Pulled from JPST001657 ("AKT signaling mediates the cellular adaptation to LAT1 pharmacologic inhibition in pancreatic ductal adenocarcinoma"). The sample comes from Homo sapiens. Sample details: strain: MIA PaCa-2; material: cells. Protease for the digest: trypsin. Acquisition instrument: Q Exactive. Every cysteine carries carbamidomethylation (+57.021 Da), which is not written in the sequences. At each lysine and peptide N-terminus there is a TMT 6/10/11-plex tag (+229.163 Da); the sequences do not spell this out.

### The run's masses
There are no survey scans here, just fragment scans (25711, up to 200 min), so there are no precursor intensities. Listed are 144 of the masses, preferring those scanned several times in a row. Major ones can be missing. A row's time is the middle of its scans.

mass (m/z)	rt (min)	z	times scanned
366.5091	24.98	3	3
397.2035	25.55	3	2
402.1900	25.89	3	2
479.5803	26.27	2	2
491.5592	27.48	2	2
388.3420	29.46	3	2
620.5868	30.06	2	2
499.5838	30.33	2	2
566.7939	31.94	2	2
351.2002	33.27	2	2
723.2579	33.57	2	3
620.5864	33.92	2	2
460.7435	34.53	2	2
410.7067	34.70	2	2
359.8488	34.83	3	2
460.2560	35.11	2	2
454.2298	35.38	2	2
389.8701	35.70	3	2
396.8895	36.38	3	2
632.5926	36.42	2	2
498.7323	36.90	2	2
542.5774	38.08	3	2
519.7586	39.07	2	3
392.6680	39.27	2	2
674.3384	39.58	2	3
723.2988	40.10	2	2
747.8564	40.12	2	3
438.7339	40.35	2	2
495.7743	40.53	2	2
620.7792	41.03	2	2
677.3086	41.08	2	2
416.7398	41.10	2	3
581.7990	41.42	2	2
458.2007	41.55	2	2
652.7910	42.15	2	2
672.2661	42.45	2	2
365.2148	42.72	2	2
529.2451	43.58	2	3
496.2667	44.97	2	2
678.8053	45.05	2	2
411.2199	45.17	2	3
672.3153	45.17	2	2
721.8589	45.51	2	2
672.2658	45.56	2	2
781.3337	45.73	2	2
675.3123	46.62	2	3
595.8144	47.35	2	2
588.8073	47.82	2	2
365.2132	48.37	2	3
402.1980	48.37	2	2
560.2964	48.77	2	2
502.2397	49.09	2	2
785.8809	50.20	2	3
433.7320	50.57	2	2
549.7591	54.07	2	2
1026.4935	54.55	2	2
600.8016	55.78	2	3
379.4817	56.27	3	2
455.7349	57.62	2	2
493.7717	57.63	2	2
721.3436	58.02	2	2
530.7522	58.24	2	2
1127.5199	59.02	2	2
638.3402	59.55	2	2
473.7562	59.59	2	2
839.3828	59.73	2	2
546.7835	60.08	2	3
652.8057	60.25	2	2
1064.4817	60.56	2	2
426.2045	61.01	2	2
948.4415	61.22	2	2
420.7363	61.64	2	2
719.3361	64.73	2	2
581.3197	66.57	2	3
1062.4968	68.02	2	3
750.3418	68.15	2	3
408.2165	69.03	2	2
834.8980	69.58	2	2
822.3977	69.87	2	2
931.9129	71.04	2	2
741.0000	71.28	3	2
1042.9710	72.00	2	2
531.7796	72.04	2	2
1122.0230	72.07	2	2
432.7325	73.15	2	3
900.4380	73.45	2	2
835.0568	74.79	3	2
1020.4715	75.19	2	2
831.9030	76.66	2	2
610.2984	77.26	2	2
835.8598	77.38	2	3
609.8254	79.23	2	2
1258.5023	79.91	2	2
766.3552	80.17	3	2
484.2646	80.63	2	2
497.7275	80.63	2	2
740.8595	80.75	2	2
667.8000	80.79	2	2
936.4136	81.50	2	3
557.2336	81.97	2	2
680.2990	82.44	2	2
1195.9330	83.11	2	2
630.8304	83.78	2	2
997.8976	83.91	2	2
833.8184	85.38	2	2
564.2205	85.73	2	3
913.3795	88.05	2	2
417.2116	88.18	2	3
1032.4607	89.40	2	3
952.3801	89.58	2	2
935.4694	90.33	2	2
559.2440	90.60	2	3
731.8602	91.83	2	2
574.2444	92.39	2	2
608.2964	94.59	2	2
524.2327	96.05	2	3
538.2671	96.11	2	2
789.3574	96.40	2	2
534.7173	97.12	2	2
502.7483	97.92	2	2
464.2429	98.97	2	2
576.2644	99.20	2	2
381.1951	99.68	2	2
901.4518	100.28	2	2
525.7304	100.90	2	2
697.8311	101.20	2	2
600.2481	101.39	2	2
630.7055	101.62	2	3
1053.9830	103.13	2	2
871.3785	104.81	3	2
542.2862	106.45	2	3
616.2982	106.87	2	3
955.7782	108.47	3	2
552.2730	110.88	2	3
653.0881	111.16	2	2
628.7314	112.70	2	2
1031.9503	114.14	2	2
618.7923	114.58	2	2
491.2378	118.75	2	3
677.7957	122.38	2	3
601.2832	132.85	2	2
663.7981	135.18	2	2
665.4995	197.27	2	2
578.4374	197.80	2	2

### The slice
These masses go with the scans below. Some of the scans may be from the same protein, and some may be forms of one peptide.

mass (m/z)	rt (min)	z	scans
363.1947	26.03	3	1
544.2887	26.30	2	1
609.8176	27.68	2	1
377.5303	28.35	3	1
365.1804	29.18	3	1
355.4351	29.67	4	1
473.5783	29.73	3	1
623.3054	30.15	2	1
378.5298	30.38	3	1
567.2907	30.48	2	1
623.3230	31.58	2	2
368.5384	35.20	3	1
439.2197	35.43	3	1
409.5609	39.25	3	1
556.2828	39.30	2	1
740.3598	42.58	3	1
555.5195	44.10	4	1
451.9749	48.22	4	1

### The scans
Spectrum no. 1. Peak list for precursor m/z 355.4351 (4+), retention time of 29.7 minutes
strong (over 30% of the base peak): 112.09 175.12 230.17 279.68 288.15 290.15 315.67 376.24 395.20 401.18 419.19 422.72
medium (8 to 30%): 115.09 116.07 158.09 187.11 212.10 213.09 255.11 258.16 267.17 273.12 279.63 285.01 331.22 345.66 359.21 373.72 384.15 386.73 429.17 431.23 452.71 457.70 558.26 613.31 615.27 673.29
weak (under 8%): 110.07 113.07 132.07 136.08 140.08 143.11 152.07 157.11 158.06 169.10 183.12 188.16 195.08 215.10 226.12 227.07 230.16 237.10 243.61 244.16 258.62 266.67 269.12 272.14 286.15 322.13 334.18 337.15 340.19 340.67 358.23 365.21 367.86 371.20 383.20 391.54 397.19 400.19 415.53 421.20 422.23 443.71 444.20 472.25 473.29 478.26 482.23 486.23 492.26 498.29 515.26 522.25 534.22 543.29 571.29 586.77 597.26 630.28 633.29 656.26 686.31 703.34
Peptide candidates:
1. ERDVDREDR, probability 0.99
From: Eukaryotic translation initiation factor 3 subunit A (EIF3A, Q14152)
Assignments: imm. R-NH3 (112.09), y1-H2O (157.11), y1-NH3 (158.09), y1 (175.12), int DV-CO (187.11), int DV (215.10), whole tag (230.17), b2^2 (258.16), y2-H2O (272.14), y2-NH3 (273.12), y4-NH3^2 (279.63), int RE (286.15), y4^2 (288.15), y2 (290.15), b3^2 (315.67), a1 (331.22), b6^3 (334.18), y5-NH3^2 (337.15), y5^2 (345.66), b1 (359.21), b4^2 (365.21), int RDV (371.20), y6^2 (395.20), y3-H2O (401.18), y3 (419.19), b5^2 (422.72), y7-H2O^2 (443.71), y7-NH3^2 (444.20), y7^2 (452.71), int RDVD (486.23), b6-NH3^2 (492.26), b2-NH3 (498.29), y8-NH3^2 (522.25), y4-NH3 (558.26), b3-NH3 (613.31), y5-NH3 (673.29)

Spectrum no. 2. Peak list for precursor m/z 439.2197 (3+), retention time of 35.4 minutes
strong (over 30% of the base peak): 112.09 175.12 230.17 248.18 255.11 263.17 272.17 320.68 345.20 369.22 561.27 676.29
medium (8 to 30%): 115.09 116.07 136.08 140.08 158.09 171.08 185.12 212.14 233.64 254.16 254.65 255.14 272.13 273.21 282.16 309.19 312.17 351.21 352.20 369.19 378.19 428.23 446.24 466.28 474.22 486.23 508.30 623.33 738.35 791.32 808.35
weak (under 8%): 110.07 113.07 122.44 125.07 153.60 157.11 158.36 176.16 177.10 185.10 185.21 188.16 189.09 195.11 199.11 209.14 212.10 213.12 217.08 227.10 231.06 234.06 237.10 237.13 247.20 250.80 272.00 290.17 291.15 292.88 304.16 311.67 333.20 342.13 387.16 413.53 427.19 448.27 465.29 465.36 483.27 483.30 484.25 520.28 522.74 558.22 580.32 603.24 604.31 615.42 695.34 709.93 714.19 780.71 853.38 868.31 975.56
Peptide candidates:
1. N(+0.98)TDDDRPPR, probability 0.99
From: Eukaryotic translation initiation factor 3 subunit A (EIF3A, Q14152)
Assignments: imm. R-NH3 (112.09), y1-H2O (157.11), y1-NH3 (158.09), y1 (175.12), y3^2 (185.12), int TD-CO (189.09), int PP (195.11), int TD (217.08), whole tag (230.17), int DD (231.06), y2-H2O (254.16), y4-NH3^2 (254.65), y2-NH3 (255.14), y4^2 (263.17), int DR (272.13), y2 (272.17), y5-H2O^2 (311.67), y5-NH3^2 (312.17), y5^2 (320.68), b1 (345.20), y3-H2O (351.21), y3-NH3 (352.20), y6-H2O^2 (369.19), y3 (369.22), y6^2 (378.19), int DDR (387.16), y7-NH3^2 (427.19), b2-H2O (428.23), b2 (446.24), b6^2 (474.22), y8^2 (486.23), y4-NH3 (508.30), b7^2 (522.74), b3 (561.27), y5-NH3 (623.33), b4 (676.29), y6-NH3 (738.35), b5 (791.32), y7-NH3 (853.38)

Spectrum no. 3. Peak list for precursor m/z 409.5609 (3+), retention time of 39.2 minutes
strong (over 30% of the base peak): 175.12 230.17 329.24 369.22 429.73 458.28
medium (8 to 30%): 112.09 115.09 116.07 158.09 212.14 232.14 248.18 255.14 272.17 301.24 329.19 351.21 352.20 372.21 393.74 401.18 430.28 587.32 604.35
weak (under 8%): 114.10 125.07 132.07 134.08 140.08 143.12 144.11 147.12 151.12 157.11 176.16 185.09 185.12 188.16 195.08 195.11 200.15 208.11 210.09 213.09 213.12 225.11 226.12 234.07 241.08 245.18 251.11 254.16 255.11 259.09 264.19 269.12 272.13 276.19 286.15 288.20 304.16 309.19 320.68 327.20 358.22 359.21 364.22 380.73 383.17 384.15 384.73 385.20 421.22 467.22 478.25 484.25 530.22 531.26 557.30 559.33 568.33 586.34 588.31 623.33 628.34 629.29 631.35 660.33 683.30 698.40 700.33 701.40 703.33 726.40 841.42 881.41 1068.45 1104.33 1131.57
Peptide candidates:
1. VEERDPPR, probability 0.99
From: Eukaryotic translation initiation factor 3 subunit A (EIF3A, Q14152)
Assignments: imm. R-NH3 (112.09), y1-H2O (157.11), y1-NH3 (158.09), y1 (175.12), int DP-CO (185.09), y3^2 (185.12), int PP (195.11), int DP (213.09), whole tag (230.17), int EE-H2O (241.08), y2-H2O (254.16), y2-NH3 (255.14), int EE (259.09), int RD (272.13), y2 (272.17), int ER (286.15), a1 (301.24), y5^2 (320.68), b1 (329.24), y3-H2O (351.21), y3-NH3 (352.20), y3 (369.22), b4^2 (372.21), int ERD-H2O (383.17), y6^2 (385.20), int ERD (401.18), b5^2 (429.73), a2 (430.28), b2 (458.28), y4-NH3 (467.22), b6^2 (478.25), y4 (484.25), int EERD (530.22), a3 (559.33), b3 (587.32), y5-NH3 (623.33), b4-NH3 (726.40), b5-NH3 (841.42), y7-NH3 (881.41)

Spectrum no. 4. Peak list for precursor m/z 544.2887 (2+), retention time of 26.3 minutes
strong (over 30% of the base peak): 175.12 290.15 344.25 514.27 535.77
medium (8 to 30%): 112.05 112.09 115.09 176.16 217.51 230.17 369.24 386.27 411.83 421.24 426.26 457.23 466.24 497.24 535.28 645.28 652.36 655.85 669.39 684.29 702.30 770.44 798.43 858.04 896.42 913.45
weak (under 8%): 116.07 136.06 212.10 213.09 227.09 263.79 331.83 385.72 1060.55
Peptide candidates:
1. RGPEEDR, probability 0.95
From: Eukaryotic translation initiation factor 3 subunit A (EIF3A, Q14152)
Assignments: imm. R-NH3 (112.09), y1 (175.12), whole tag (230.17), y2 (290.15), b1 (386.27), b2-NH3 (426.26), b6^2 (457.23), parent-H2O^2 (535.28), parent-NH3^2 (535.77), y5 (645.28), b4-NH3 (652.36), b4 (669.39), y6-H2O (684.29), y6 (702.30), a5 (770.44), b5 (798.43), b6-NH3 (896.42), b6 (913.45)

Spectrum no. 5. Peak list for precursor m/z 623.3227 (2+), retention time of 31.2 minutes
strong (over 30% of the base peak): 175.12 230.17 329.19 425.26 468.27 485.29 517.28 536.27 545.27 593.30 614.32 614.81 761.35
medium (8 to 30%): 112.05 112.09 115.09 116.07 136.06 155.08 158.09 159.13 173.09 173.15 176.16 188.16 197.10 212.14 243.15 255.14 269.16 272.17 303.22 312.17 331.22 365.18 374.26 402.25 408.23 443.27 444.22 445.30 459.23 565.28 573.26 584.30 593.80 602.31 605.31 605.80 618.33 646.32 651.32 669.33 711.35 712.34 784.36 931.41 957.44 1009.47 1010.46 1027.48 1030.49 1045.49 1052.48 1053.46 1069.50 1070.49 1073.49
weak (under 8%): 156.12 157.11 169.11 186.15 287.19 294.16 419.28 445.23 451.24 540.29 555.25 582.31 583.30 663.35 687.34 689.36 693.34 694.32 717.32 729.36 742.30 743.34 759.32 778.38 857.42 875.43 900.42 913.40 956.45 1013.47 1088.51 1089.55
Peptide candidates:
1. TADEDRGPR, probability 0.99
From: Eukaryotic translation initiation factor 3 subunit A (EIF3A, Q14152)
Assignments: imm. R-NH3 (112.09), int GP (155.08), y1-H2O (157.11), y1-NH3 (158.09), y1 (175.12), whole tag (230.17), y4^2 (243.15), y2-NH3 (255.14), y2 (272.17), a1 (303.22), y3-NH3 (312.17), y3 (329.19), b1 (331.22), y6^2 (365.18), a2 (374.26), b2 (402.25), b6^2 (459.23), y4-NH3 (468.27), y4 (485.29), b3 (517.28), b8^2 (536.27), y5-H2O (582.31), y5-NH3 (583.30), parent-H2O^2 (614.32), parent-NH3^2 (614.81), a4 (618.33), b4 (646.32), y6-H2O (711.35), y6-NH3 (712.34), y6 (729.36), b5-H2O (743.34), b5 (761.35), b6-NH3 (900.42), b7-NH3 (957.44)

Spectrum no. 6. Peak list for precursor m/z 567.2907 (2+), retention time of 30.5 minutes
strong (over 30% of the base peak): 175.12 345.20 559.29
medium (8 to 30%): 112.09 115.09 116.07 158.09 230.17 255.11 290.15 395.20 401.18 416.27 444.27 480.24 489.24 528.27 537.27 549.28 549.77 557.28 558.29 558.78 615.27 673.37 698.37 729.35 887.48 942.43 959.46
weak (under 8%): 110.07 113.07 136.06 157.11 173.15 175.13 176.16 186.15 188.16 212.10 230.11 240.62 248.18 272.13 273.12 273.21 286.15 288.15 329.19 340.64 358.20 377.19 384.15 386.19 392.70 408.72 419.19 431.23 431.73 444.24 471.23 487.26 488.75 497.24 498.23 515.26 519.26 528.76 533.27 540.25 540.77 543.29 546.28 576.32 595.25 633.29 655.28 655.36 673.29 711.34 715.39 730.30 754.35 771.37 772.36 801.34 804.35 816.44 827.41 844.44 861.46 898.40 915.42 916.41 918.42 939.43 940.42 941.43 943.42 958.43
Against scan 1, this peptide measures about 285.14 Da lighter. Shared peaks include scan 1's y1, y2, y3, y4^2 and y6^2.
Peptide candidates:
1. DVDREDR, probability 0.95
From: Eukaryotic translation initiation factor 3 subunit A (EIF3A, Q14152)
Assignments: imm. R-NH3 (112.09), y1-H2O (157.11), y1-NH3 (158.09), y1 (175.12), whole tag (230.17), y2-H2O (272.13), y2-NH3 (273.12), int RE (286.15), y4^2 (288.15), y2 (290.15), b1 (345.20), b4^2 (358.20), y6-H2O^2 (386.19), y6^2 (395.20), y3-H2O (401.18), a2 (416.27), y3 (419.19), b2 (444.27), b6-H2O^2 (471.23), b6^2 (480.24), y4-H2O (557.28), parent-H2O^2 (558.29), parent-NH3^2 (558.78), b3 (559.29), y5-NH3 (673.29), b4-NH3 (698.37), b4 (715.39), y6-H2O (771.37), y6-NH3 (772.36), a5 (816.44), b5-NH3 (827.41), b5 (844.44), b6-NH3 (942.43), b6 (959.46)

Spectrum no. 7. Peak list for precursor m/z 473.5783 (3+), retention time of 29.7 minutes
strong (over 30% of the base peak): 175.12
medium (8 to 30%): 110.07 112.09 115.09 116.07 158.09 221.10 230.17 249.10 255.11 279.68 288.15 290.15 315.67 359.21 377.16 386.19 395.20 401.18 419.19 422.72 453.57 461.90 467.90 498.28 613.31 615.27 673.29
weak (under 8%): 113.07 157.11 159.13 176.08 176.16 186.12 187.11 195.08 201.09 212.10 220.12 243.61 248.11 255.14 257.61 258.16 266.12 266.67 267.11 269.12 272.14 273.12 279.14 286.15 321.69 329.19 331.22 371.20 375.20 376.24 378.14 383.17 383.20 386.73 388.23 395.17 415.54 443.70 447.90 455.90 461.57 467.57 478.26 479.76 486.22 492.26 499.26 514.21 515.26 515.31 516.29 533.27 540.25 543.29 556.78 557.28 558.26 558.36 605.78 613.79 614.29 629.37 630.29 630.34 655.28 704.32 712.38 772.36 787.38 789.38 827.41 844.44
Same neutral mass as scan 1, at another charge and at about the same time. Recurring here: that scan's b2^2, b3^2, b5^2, y1, y2, y3, y4^2 and y6^2.
Peptide candidates:
1. ERDVDREDR, probability 0.99
From: Eukaryotic translation initiation factor 3 subunit A (EIF3A, Q14152)
Assignments: imm. R-NH3 (112.09), y1-H2O (157.11), y1-NH3 (158.09), y1 (175.12), whole tag (230.17), b2^2 (258.16), y2-H2O (272.14), y2-NH3 (273.12), y4-H2O^2 (279.14), int RE (286.15), y4^2 (288.15), y2 (290.15), b3^2 (315.67), a1 (331.22), b1 (359.21), int RDV (371.20), y6-H2O^2 (386.19), y6^2 (395.20), y3-H2O (401.18), y3 (419.19), b5^2 (422.72), y7-H2O^2 (443.70), parent-H2O^3 (467.57), parent-NH3^3 (467.90), b6-NH3^2 (492.26), b2-NH3 (498.28), b2 (515.31), b7-NH3^2 (556.78), y4-H2O (557.28), y4-NH3 (558.26), b3-NH3 (613.31), b8-NH3^2 (614.29), b3 (630.34), y5-NH3 (673.29), b4-NH3 (712.38), y6-NH3 (772.36), y6 (789.38), b5-NH3 (827.41), b5 (844.44)

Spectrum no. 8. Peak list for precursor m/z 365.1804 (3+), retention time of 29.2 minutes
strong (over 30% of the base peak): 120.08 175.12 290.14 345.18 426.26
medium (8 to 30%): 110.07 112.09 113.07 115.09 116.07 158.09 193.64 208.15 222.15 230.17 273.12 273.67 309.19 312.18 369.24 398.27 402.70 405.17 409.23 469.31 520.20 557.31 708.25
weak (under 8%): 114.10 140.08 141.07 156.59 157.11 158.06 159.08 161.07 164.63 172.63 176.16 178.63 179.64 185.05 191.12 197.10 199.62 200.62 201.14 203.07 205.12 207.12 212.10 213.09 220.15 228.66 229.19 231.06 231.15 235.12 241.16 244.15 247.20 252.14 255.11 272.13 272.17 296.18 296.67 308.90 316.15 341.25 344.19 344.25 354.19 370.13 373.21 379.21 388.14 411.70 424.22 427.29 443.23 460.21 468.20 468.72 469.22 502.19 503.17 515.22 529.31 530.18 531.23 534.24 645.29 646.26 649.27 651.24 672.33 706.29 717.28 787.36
Peptide candidates:
1. RGMDDDR, probability 0.99
From: Eukaryotic translation initiation factor 3 subunit A (EIF3A, Q14152)
Assignments: imm. R-NH3 (112.09), y1-H2O (157.11), y1-NH3 (158.09), y1 (175.12), b1^2 (193.64), int DD-CO (203.07), b2^2 (222.15), whole tag (230.17), int DD (231.06), y2-H2O (272.13), y2-NH3 (273.12), y2 (290.14), b4^2 (345.18), y3-NH3 (388.14), b5^2 (402.70), y3 (405.17), b2-NH3 (426.26), b6^2 (460.21), y4-H2O (502.19), y4-NH3 (503.17), y4 (520.20), b3-NH3 (557.31), y5 (651.24), b4-NH3 (672.33), y6 (708.25), b5-NH3 (787.36)

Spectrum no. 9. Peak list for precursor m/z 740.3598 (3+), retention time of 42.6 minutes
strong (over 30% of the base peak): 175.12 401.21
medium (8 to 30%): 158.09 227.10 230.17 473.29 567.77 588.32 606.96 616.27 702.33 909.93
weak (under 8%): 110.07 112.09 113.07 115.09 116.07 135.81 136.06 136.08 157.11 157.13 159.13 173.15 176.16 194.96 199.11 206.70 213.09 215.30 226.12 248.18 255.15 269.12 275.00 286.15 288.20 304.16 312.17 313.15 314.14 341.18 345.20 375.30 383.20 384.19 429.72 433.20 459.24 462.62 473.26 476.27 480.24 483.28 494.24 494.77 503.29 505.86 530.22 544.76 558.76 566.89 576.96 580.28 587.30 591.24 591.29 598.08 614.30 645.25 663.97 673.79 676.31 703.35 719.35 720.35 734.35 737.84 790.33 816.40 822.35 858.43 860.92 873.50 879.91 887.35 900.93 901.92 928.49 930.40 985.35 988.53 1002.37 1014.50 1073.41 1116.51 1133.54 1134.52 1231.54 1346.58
Peptide candidates:
1. DNQDREEN(+0.98)DKDPER, probability 0.99
From: Eukaryotic translation initiation factor 3 subunit A (EIF3A, Q14152)
Assignments: imm. R-NH3 (112.09), y1-H2O (157.11), y1-NH3 (158.09), y1 (175.12), int PE-CO (199.11), int DP (213.09), int PE (227.10), whole tag (230.17), y2-H2O (286.15), y2 (304.16), b1 (345.20), y3-H2O (383.20), y3-NH3 (384.19), y3 (401.21), b5^2 (429.72), b2 (459.24), int DK (473.29), b6^2 (494.24), y6^2 (494.77), int DREE (530.22), b7^2 (558.76), b3 (587.30), int N(+0.98)DK (588.32), b8^2 (616.27), b9^2 (673.79), b4 (702.33), int N(+0.98)DKD (703.35), parent-H2O^3 (734.35), b5 (858.43), y5 (873.50), b11-H2O^2 (900.93), b11^2 (909.93), y6 (988.53), b7 (1116.51), b8 (1231.54), b9 (1346.58)

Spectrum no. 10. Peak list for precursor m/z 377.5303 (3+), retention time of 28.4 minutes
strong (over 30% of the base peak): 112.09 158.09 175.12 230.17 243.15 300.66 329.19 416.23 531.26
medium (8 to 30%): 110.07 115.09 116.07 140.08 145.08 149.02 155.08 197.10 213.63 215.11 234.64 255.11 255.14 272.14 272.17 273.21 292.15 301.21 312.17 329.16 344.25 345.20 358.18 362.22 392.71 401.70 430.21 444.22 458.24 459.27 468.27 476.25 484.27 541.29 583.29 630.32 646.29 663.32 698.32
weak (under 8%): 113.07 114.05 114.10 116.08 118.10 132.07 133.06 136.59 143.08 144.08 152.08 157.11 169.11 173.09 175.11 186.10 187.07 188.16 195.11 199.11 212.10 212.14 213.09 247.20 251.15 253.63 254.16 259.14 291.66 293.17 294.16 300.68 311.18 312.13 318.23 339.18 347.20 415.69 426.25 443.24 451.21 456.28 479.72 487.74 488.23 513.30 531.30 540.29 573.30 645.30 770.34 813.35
Peptide candidates:
1. ADDDRGPR, probability 0.99
From: Eukaryotic translation initiation factor 3 subunit A (EIF3A, Q14152)
Assignments: imm. R-NH3 (112.09), y2^2 (136.59), int GP (155.08), y1-H2O (157.11), y1-NH3 (158.09), y1 (175.12), whole tag (230.17), y4-NH3^2 (234.64), y4^2 (243.15), y2-H2O (254.16), y2-NH3 (255.14), int DR (272.14), y2 (272.17), a1 (273.21), y5-H2O^2 (291.66), y5-NH3^2 (292.15), y5^2 (300.66), b1 (301.21), y3-H2O (311.18), y3-NH3 (312.17), int DRG (329.16), y3 (329.19), y6^2 (358.18), b5^2 (401.70), y7^2 (415.69), b2 (416.23), b6^2 (430.21), y4-NH3 (468.27), b3 (531.26), y5-NH3 (583.29), b4 (646.29), y6-NH3 (698.32), y7-NH3 (813.35)

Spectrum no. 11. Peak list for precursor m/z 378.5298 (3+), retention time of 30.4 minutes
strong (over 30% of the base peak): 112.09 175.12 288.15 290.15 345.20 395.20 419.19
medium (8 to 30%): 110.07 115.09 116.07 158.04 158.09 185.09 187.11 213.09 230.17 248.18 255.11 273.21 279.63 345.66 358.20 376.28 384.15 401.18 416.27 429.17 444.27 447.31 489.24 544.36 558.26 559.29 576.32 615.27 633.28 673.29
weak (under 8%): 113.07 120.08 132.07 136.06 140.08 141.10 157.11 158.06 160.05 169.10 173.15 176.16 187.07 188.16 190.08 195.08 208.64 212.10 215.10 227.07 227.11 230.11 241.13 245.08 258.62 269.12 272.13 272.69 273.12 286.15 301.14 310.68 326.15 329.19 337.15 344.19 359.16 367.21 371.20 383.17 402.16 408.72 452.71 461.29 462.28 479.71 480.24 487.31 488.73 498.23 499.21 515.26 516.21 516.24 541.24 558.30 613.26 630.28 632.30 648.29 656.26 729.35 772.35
The same neutral mass as scan 6, at another charge and at about the same time. The peaks in common include scan 6's b3, b4^2, b6^2, y1, y2, y3, y4^2 and y6^2.
Peptide candidates:
1. DVDREDR, probability 0.99
From: Eukaryotic translation initiation factor 3 subunit A (EIF3A, Q14152)
Assignments: imm. R-NH3 (112.09), y1-H2O (157.11), y1-NH3 (158.09), y1 (175.12), int VD-CO (187.11), int VD (215.10), int ED-H2O (227.07), whole tag (230.17), int ED (245.08), y2-H2O (272.13), y2-NH3 (273.12), y4-NH3^2 (279.63), int RE (286.15), y4^2 (288.15), y2 (290.15), y5-NH3^2 (337.15), b1 (345.20), y5^2 (345.66), b4^2 (358.20), int VDR (371.20), y6^2 (395.20), y3-H2O (401.18), y3-NH3 (402.16), a2 (416.27), y3 (419.19), b2 (444.27), b6^2 (480.24), int DRED (516.21), y4-NH3 (558.26), b3 (559.29), y5-NH3 (673.29), y6-NH3 (772.35)

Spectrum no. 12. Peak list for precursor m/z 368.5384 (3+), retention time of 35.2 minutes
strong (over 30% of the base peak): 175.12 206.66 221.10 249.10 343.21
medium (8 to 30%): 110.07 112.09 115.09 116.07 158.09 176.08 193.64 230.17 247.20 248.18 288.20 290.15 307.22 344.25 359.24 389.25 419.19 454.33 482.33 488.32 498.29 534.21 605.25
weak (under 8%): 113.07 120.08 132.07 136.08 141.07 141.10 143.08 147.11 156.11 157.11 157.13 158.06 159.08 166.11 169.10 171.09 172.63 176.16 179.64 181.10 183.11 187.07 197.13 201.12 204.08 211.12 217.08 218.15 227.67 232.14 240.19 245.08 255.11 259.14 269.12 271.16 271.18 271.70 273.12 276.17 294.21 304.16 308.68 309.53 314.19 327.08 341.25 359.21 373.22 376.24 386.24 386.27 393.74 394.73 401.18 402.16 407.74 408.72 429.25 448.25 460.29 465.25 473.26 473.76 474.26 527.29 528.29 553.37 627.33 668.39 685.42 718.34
Peptide candidates:
1. RIADEDR, probability 0.99
From: Eukaryotic translation initiation factor 3 subunit A (EIF3A, Q14152)
Assignments: imm. R-NH3 (112.09), y1-H2O (157.11), y1-NH3 (158.09), y1 (175.12), b1^2 (193.64), whole tag (230.17), y2-NH3 (273.12), y2 (290.15), b4^2 (343.21), b1 (386.27), y3-H2O (401.18), y3-NH3 (402.16), b5^2 (407.74), y3 (419.19), b6^2 (465.25), b2-NH3 (482.33), y4 (534.21), b3-NH3 (553.37), y5 (605.25), b4-NH3 (668.39), b4 (685.42), y6 (718.34)

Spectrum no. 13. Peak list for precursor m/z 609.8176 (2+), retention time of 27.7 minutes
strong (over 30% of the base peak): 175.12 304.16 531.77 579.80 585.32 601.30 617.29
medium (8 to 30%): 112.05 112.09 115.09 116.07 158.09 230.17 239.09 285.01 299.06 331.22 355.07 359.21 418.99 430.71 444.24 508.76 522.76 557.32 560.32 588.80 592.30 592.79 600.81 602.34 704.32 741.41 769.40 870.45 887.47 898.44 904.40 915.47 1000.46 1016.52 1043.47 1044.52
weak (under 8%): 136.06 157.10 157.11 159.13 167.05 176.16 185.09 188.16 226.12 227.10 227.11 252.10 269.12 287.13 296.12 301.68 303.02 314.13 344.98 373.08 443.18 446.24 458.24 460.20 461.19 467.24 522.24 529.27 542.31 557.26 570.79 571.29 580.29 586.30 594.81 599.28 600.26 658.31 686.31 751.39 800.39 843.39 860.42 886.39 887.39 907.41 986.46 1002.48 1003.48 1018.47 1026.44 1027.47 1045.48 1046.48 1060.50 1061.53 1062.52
Peptide candidates:
1. ESRPSEER, probability 0.75
From: Eukaryotic translation initiation factor 3 subunit A (EIF3A, Q14152), if the peptide is right
Assignments: imm. R-NH3 (112.09), int PS-CO (157.10), y1-H2O (157.11), y1-NH3 (158.09), y1 (175.12), int PS (185.09), whole tag (230.17), y2-NH3 (287.13), int PSE-H2O (296.12), y2 (304.16), int PSE (314.13), a1 (331.22), b1 (359.21), y7^2 (430.71), int PSEE (443.18), b2 (446.24), b6^2 (458.24), b7^2 (522.76), b3-NH3 (585.32), y5-H2O (599.28), y5-NH3 (600.26), parent-H2O^2 (600.81), parent-NH3^2 (601.30), b3 (602.34), y5 (617.29), b5-NH3 (769.40), y7-NH3 (843.39), y7 (860.42), a6 (887.47), b6-NH3 (898.44), b6 (915.47), a7 (1016.52), b7 (1044.52)

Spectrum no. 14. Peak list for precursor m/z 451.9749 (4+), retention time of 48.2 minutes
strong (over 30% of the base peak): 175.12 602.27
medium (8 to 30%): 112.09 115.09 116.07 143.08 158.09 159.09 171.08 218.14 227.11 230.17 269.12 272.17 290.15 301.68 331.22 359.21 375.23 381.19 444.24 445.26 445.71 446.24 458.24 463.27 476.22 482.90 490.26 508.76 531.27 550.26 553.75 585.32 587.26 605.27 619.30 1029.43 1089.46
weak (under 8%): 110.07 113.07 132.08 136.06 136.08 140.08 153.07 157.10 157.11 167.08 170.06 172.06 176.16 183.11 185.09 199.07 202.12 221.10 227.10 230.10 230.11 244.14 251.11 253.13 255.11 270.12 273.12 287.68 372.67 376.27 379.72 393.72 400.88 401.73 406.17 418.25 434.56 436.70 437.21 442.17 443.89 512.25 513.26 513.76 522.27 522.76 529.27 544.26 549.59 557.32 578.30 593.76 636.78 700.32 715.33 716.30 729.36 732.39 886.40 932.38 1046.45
Peptide candidates:
1. ESRPSEEREWDR, probability 0.99
From: Eukaryotic translation initiation factor 3 subunit A (EIF3A, Q14152)
Assignments: imm. R-NH3 (112.09), int PS-CO (157.10), y1-H2O (157.11), y1-NH3 (158.09), imm. W (159.09), int PS-H2O (167.08), y1 (175.12), int PS (185.09), y3-NH3^2 (230.10), whole tag (230.17), int SR (244.14), y2-NH3 (273.12), y2 (290.15), b3^2 (301.68), a1 (331.22), b1 (359.21), y5-NH3^2 (372.67), y5^2 (381.19), b5^2 (393.72), b8^3 (400.88), a2 (418.25), y6-H2O^2 (436.70), b9^3 (443.89), y6^2 (445.71), b2 (446.24), b6^2 (458.24), y3 (476.22), y11^3 (482.90), b7-H2O^2 (513.76), b7^2 (522.76), b11^3 (544.26), y8^2 (553.75), b3-NH3 (585.32), y4-H2O (587.26), y9-NH3^2 (593.76), y9^2 (602.27), y4 (605.27), y11-NH3^2 (715.33), y8-NH3 (1089.46)

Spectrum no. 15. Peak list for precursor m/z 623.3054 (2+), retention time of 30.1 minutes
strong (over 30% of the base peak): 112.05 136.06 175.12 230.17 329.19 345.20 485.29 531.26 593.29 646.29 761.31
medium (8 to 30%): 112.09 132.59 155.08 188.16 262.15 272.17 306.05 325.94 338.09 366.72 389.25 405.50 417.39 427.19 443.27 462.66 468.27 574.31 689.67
Against scan 10, the neutral mass is about 115.03 Da heavier. The peaks in common include that scan's y1, y2 and y3. Moved by the same mass: that scan's b2 to 531.26 (b3 here), b3 to 646.29 (b4 here), b4 to 761.31 (b5 here).
Peptide candidates:
1. N(+0.98)ADDDRGPR, probability 0.95
From: Eukaryotic translation initiation factor 3 subunit A (EIF3A, Q14152)
Assignments: imm. R-NH3 (112.09), y1 (175.12), whole tag (230.17), y2 (272.17), y3 (329.19), b1 (345.20), y4-NH3 (468.27), y4 (485.29), b3 (531.26), b4 (646.29), b5 (761.31)

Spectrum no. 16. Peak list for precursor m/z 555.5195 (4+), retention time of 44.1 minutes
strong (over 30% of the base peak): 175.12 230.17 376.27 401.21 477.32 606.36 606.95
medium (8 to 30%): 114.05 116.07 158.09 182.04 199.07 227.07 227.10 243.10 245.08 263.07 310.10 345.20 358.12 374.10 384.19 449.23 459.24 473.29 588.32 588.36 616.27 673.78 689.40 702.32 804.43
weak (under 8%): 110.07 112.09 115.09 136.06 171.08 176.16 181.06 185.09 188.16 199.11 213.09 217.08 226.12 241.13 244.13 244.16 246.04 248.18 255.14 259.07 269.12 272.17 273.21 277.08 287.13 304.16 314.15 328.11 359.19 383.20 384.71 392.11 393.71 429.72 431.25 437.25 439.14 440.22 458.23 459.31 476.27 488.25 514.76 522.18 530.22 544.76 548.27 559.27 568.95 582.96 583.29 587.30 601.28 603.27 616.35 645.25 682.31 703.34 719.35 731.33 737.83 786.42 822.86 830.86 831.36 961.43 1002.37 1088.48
The same neutral mass as scan 9, at another charge, but 2 min later. The peaks in common include scan 9's b3, b4, b5^2, b8^2, b9^2, y1, y2 and y3.
Peptide candidates:
1. DNQDREEN(+0.98)DKDPER, probability 0.95
From: Eukaryotic translation initiation factor 3 subunit A (EIF3A, Q14152)
Assignments: imm. R-NH3 (112.09), y1-NH3 (158.09), y1 (175.12), whole tag (230.17), y2-NH3 (287.13), y2 (304.16), b1 (345.20), y3-H2O (383.20), y3-NH3 (384.19), y3 (401.21), b5^2 (429.72), a2 (431.25), y5^2 (437.25), b2 (459.24), int DREE (530.22), b3 (587.30), int N(+0.98)DK (588.32), b11^3 (606.95), b8^2 (616.27), b9^2 (673.78), b4 (702.32), int N(+0.98)DKD (703.34)

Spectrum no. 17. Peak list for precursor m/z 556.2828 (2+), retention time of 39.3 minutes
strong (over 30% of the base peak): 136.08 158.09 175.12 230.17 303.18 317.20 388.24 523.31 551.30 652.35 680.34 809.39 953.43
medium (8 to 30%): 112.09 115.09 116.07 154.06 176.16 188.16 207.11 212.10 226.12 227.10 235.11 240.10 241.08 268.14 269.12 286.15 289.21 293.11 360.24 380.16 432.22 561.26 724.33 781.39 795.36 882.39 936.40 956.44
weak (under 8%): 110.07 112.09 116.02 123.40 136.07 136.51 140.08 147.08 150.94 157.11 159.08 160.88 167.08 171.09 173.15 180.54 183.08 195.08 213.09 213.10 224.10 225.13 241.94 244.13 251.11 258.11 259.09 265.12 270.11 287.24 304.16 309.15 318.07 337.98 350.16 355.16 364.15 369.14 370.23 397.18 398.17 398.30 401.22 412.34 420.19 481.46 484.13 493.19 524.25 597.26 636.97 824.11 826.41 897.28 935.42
Peptide candidates:
1. SAYEEQR, probability 0.99
From: Eukaryotic translation initiation factor 3 subunit A (EIF3A, Q14152)
Assignments: imm. R-NH3 (112.09), imm. Y (136.08), y1-H2O (157.11), y1-NH3 (158.09), y1 (175.12), int AY-CO (207.11), whole tag (230.17), int AY (235.11), int EQ-H2O (240.10), int EE-H2O (241.08), int EQ (258.11), int EE (259.09), int YE-CO (265.12), y2-NH3 (286.15), a1 (289.21), int YE (293.11), y2 (303.18), b1 (317.20), a2 (360.24), int AYE (364.15), b2-H2O (370.23), b2 (388.24), y3 (432.22), int AYEE (493.19), a3 (523.31), b3 (551.30), y4 (561.26), a4 (652.35), b4 (680.34), y5 (724.33), a5 (781.39), y6 (795.36), b5 (809.39)

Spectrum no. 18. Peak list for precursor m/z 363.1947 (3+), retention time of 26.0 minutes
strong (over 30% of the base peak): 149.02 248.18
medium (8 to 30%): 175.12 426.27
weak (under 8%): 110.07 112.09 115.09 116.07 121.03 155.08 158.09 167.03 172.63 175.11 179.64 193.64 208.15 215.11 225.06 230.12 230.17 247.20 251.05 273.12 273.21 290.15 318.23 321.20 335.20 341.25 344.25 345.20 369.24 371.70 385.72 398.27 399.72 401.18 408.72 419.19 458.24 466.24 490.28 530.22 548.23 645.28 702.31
The same neutral mass as scan 4, in a different charge state and at about the same time. Shared peaks include scan 4's y1, y2, y5 and y6.
Peptide candidates:
1. RGPEEDR, probability 0.99
From: Eukaryotic translation initiation factor 3 subunit A (EIF3A, Q14152)
Assignments: imm. R-NH3 (112.09), y1-NH3 (158.09), y1 (175.12), b1^2 (193.64), whole tag (230.17), y2-NH3 (273.12), y2 (290.15), b4^2 (335.20), b5^2 (399.72), y3-H2O (401.18), y3 (419.19), b2-NH3 (426.27), y4-H2O (530.22), y4 (548.23), y5 (645.28), y6 (702.31)

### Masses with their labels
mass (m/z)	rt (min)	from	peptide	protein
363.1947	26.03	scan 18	RGPEEDR	EIF3A
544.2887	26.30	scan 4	RGPEEDR	EIF3A
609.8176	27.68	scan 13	ESRPSEER (uncertain)	EIF3A, if the peptide is right
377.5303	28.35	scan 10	ADDDRGPR	EIF3A
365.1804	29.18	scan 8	RGMDDDR	EIF3A
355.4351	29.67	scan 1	ERDVDREDR	EIF3A
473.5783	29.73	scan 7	ERDVDREDR	EIF3A
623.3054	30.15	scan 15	N(+0.98)ADDDRGPR	EIF3A
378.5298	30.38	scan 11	DVDREDR	EIF3A
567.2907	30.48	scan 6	DVDREDR	EIF3A
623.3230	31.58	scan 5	TADEDRGPR	EIF3A
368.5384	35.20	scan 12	RIADEDR	EIF3A
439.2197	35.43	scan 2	N(+0.98)TDDDRPPR	EIF3A
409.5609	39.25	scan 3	VEERDPPR	EIF3A
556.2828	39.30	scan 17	SAYEEQR	EIF3A
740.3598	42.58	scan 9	DNQDREEN(+0.98)DKDPER	EIF3A
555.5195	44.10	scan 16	DNQDREEN(+0.98)DKDPER	EIF3A
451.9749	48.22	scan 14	ESRPSEEREWDR	EIF3A

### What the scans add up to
- Scans 1, 2, 3, 4, 5, 6, 7, 8, 9, 10, 11, 12, 14, 15, 16, 17 and 18: 13 peptides of Eukaryotic translation initiation factor 3 subunit A (EIF3A, Q14152). These scans cover residues 712-718, 960-966, 970-976, 991-1006, 1031-1039, 1062-1070, 1194-1205, 1212-1225, 1230-1238 and 1321-1328 of its 1382 residues. Scan 13 may belong here too.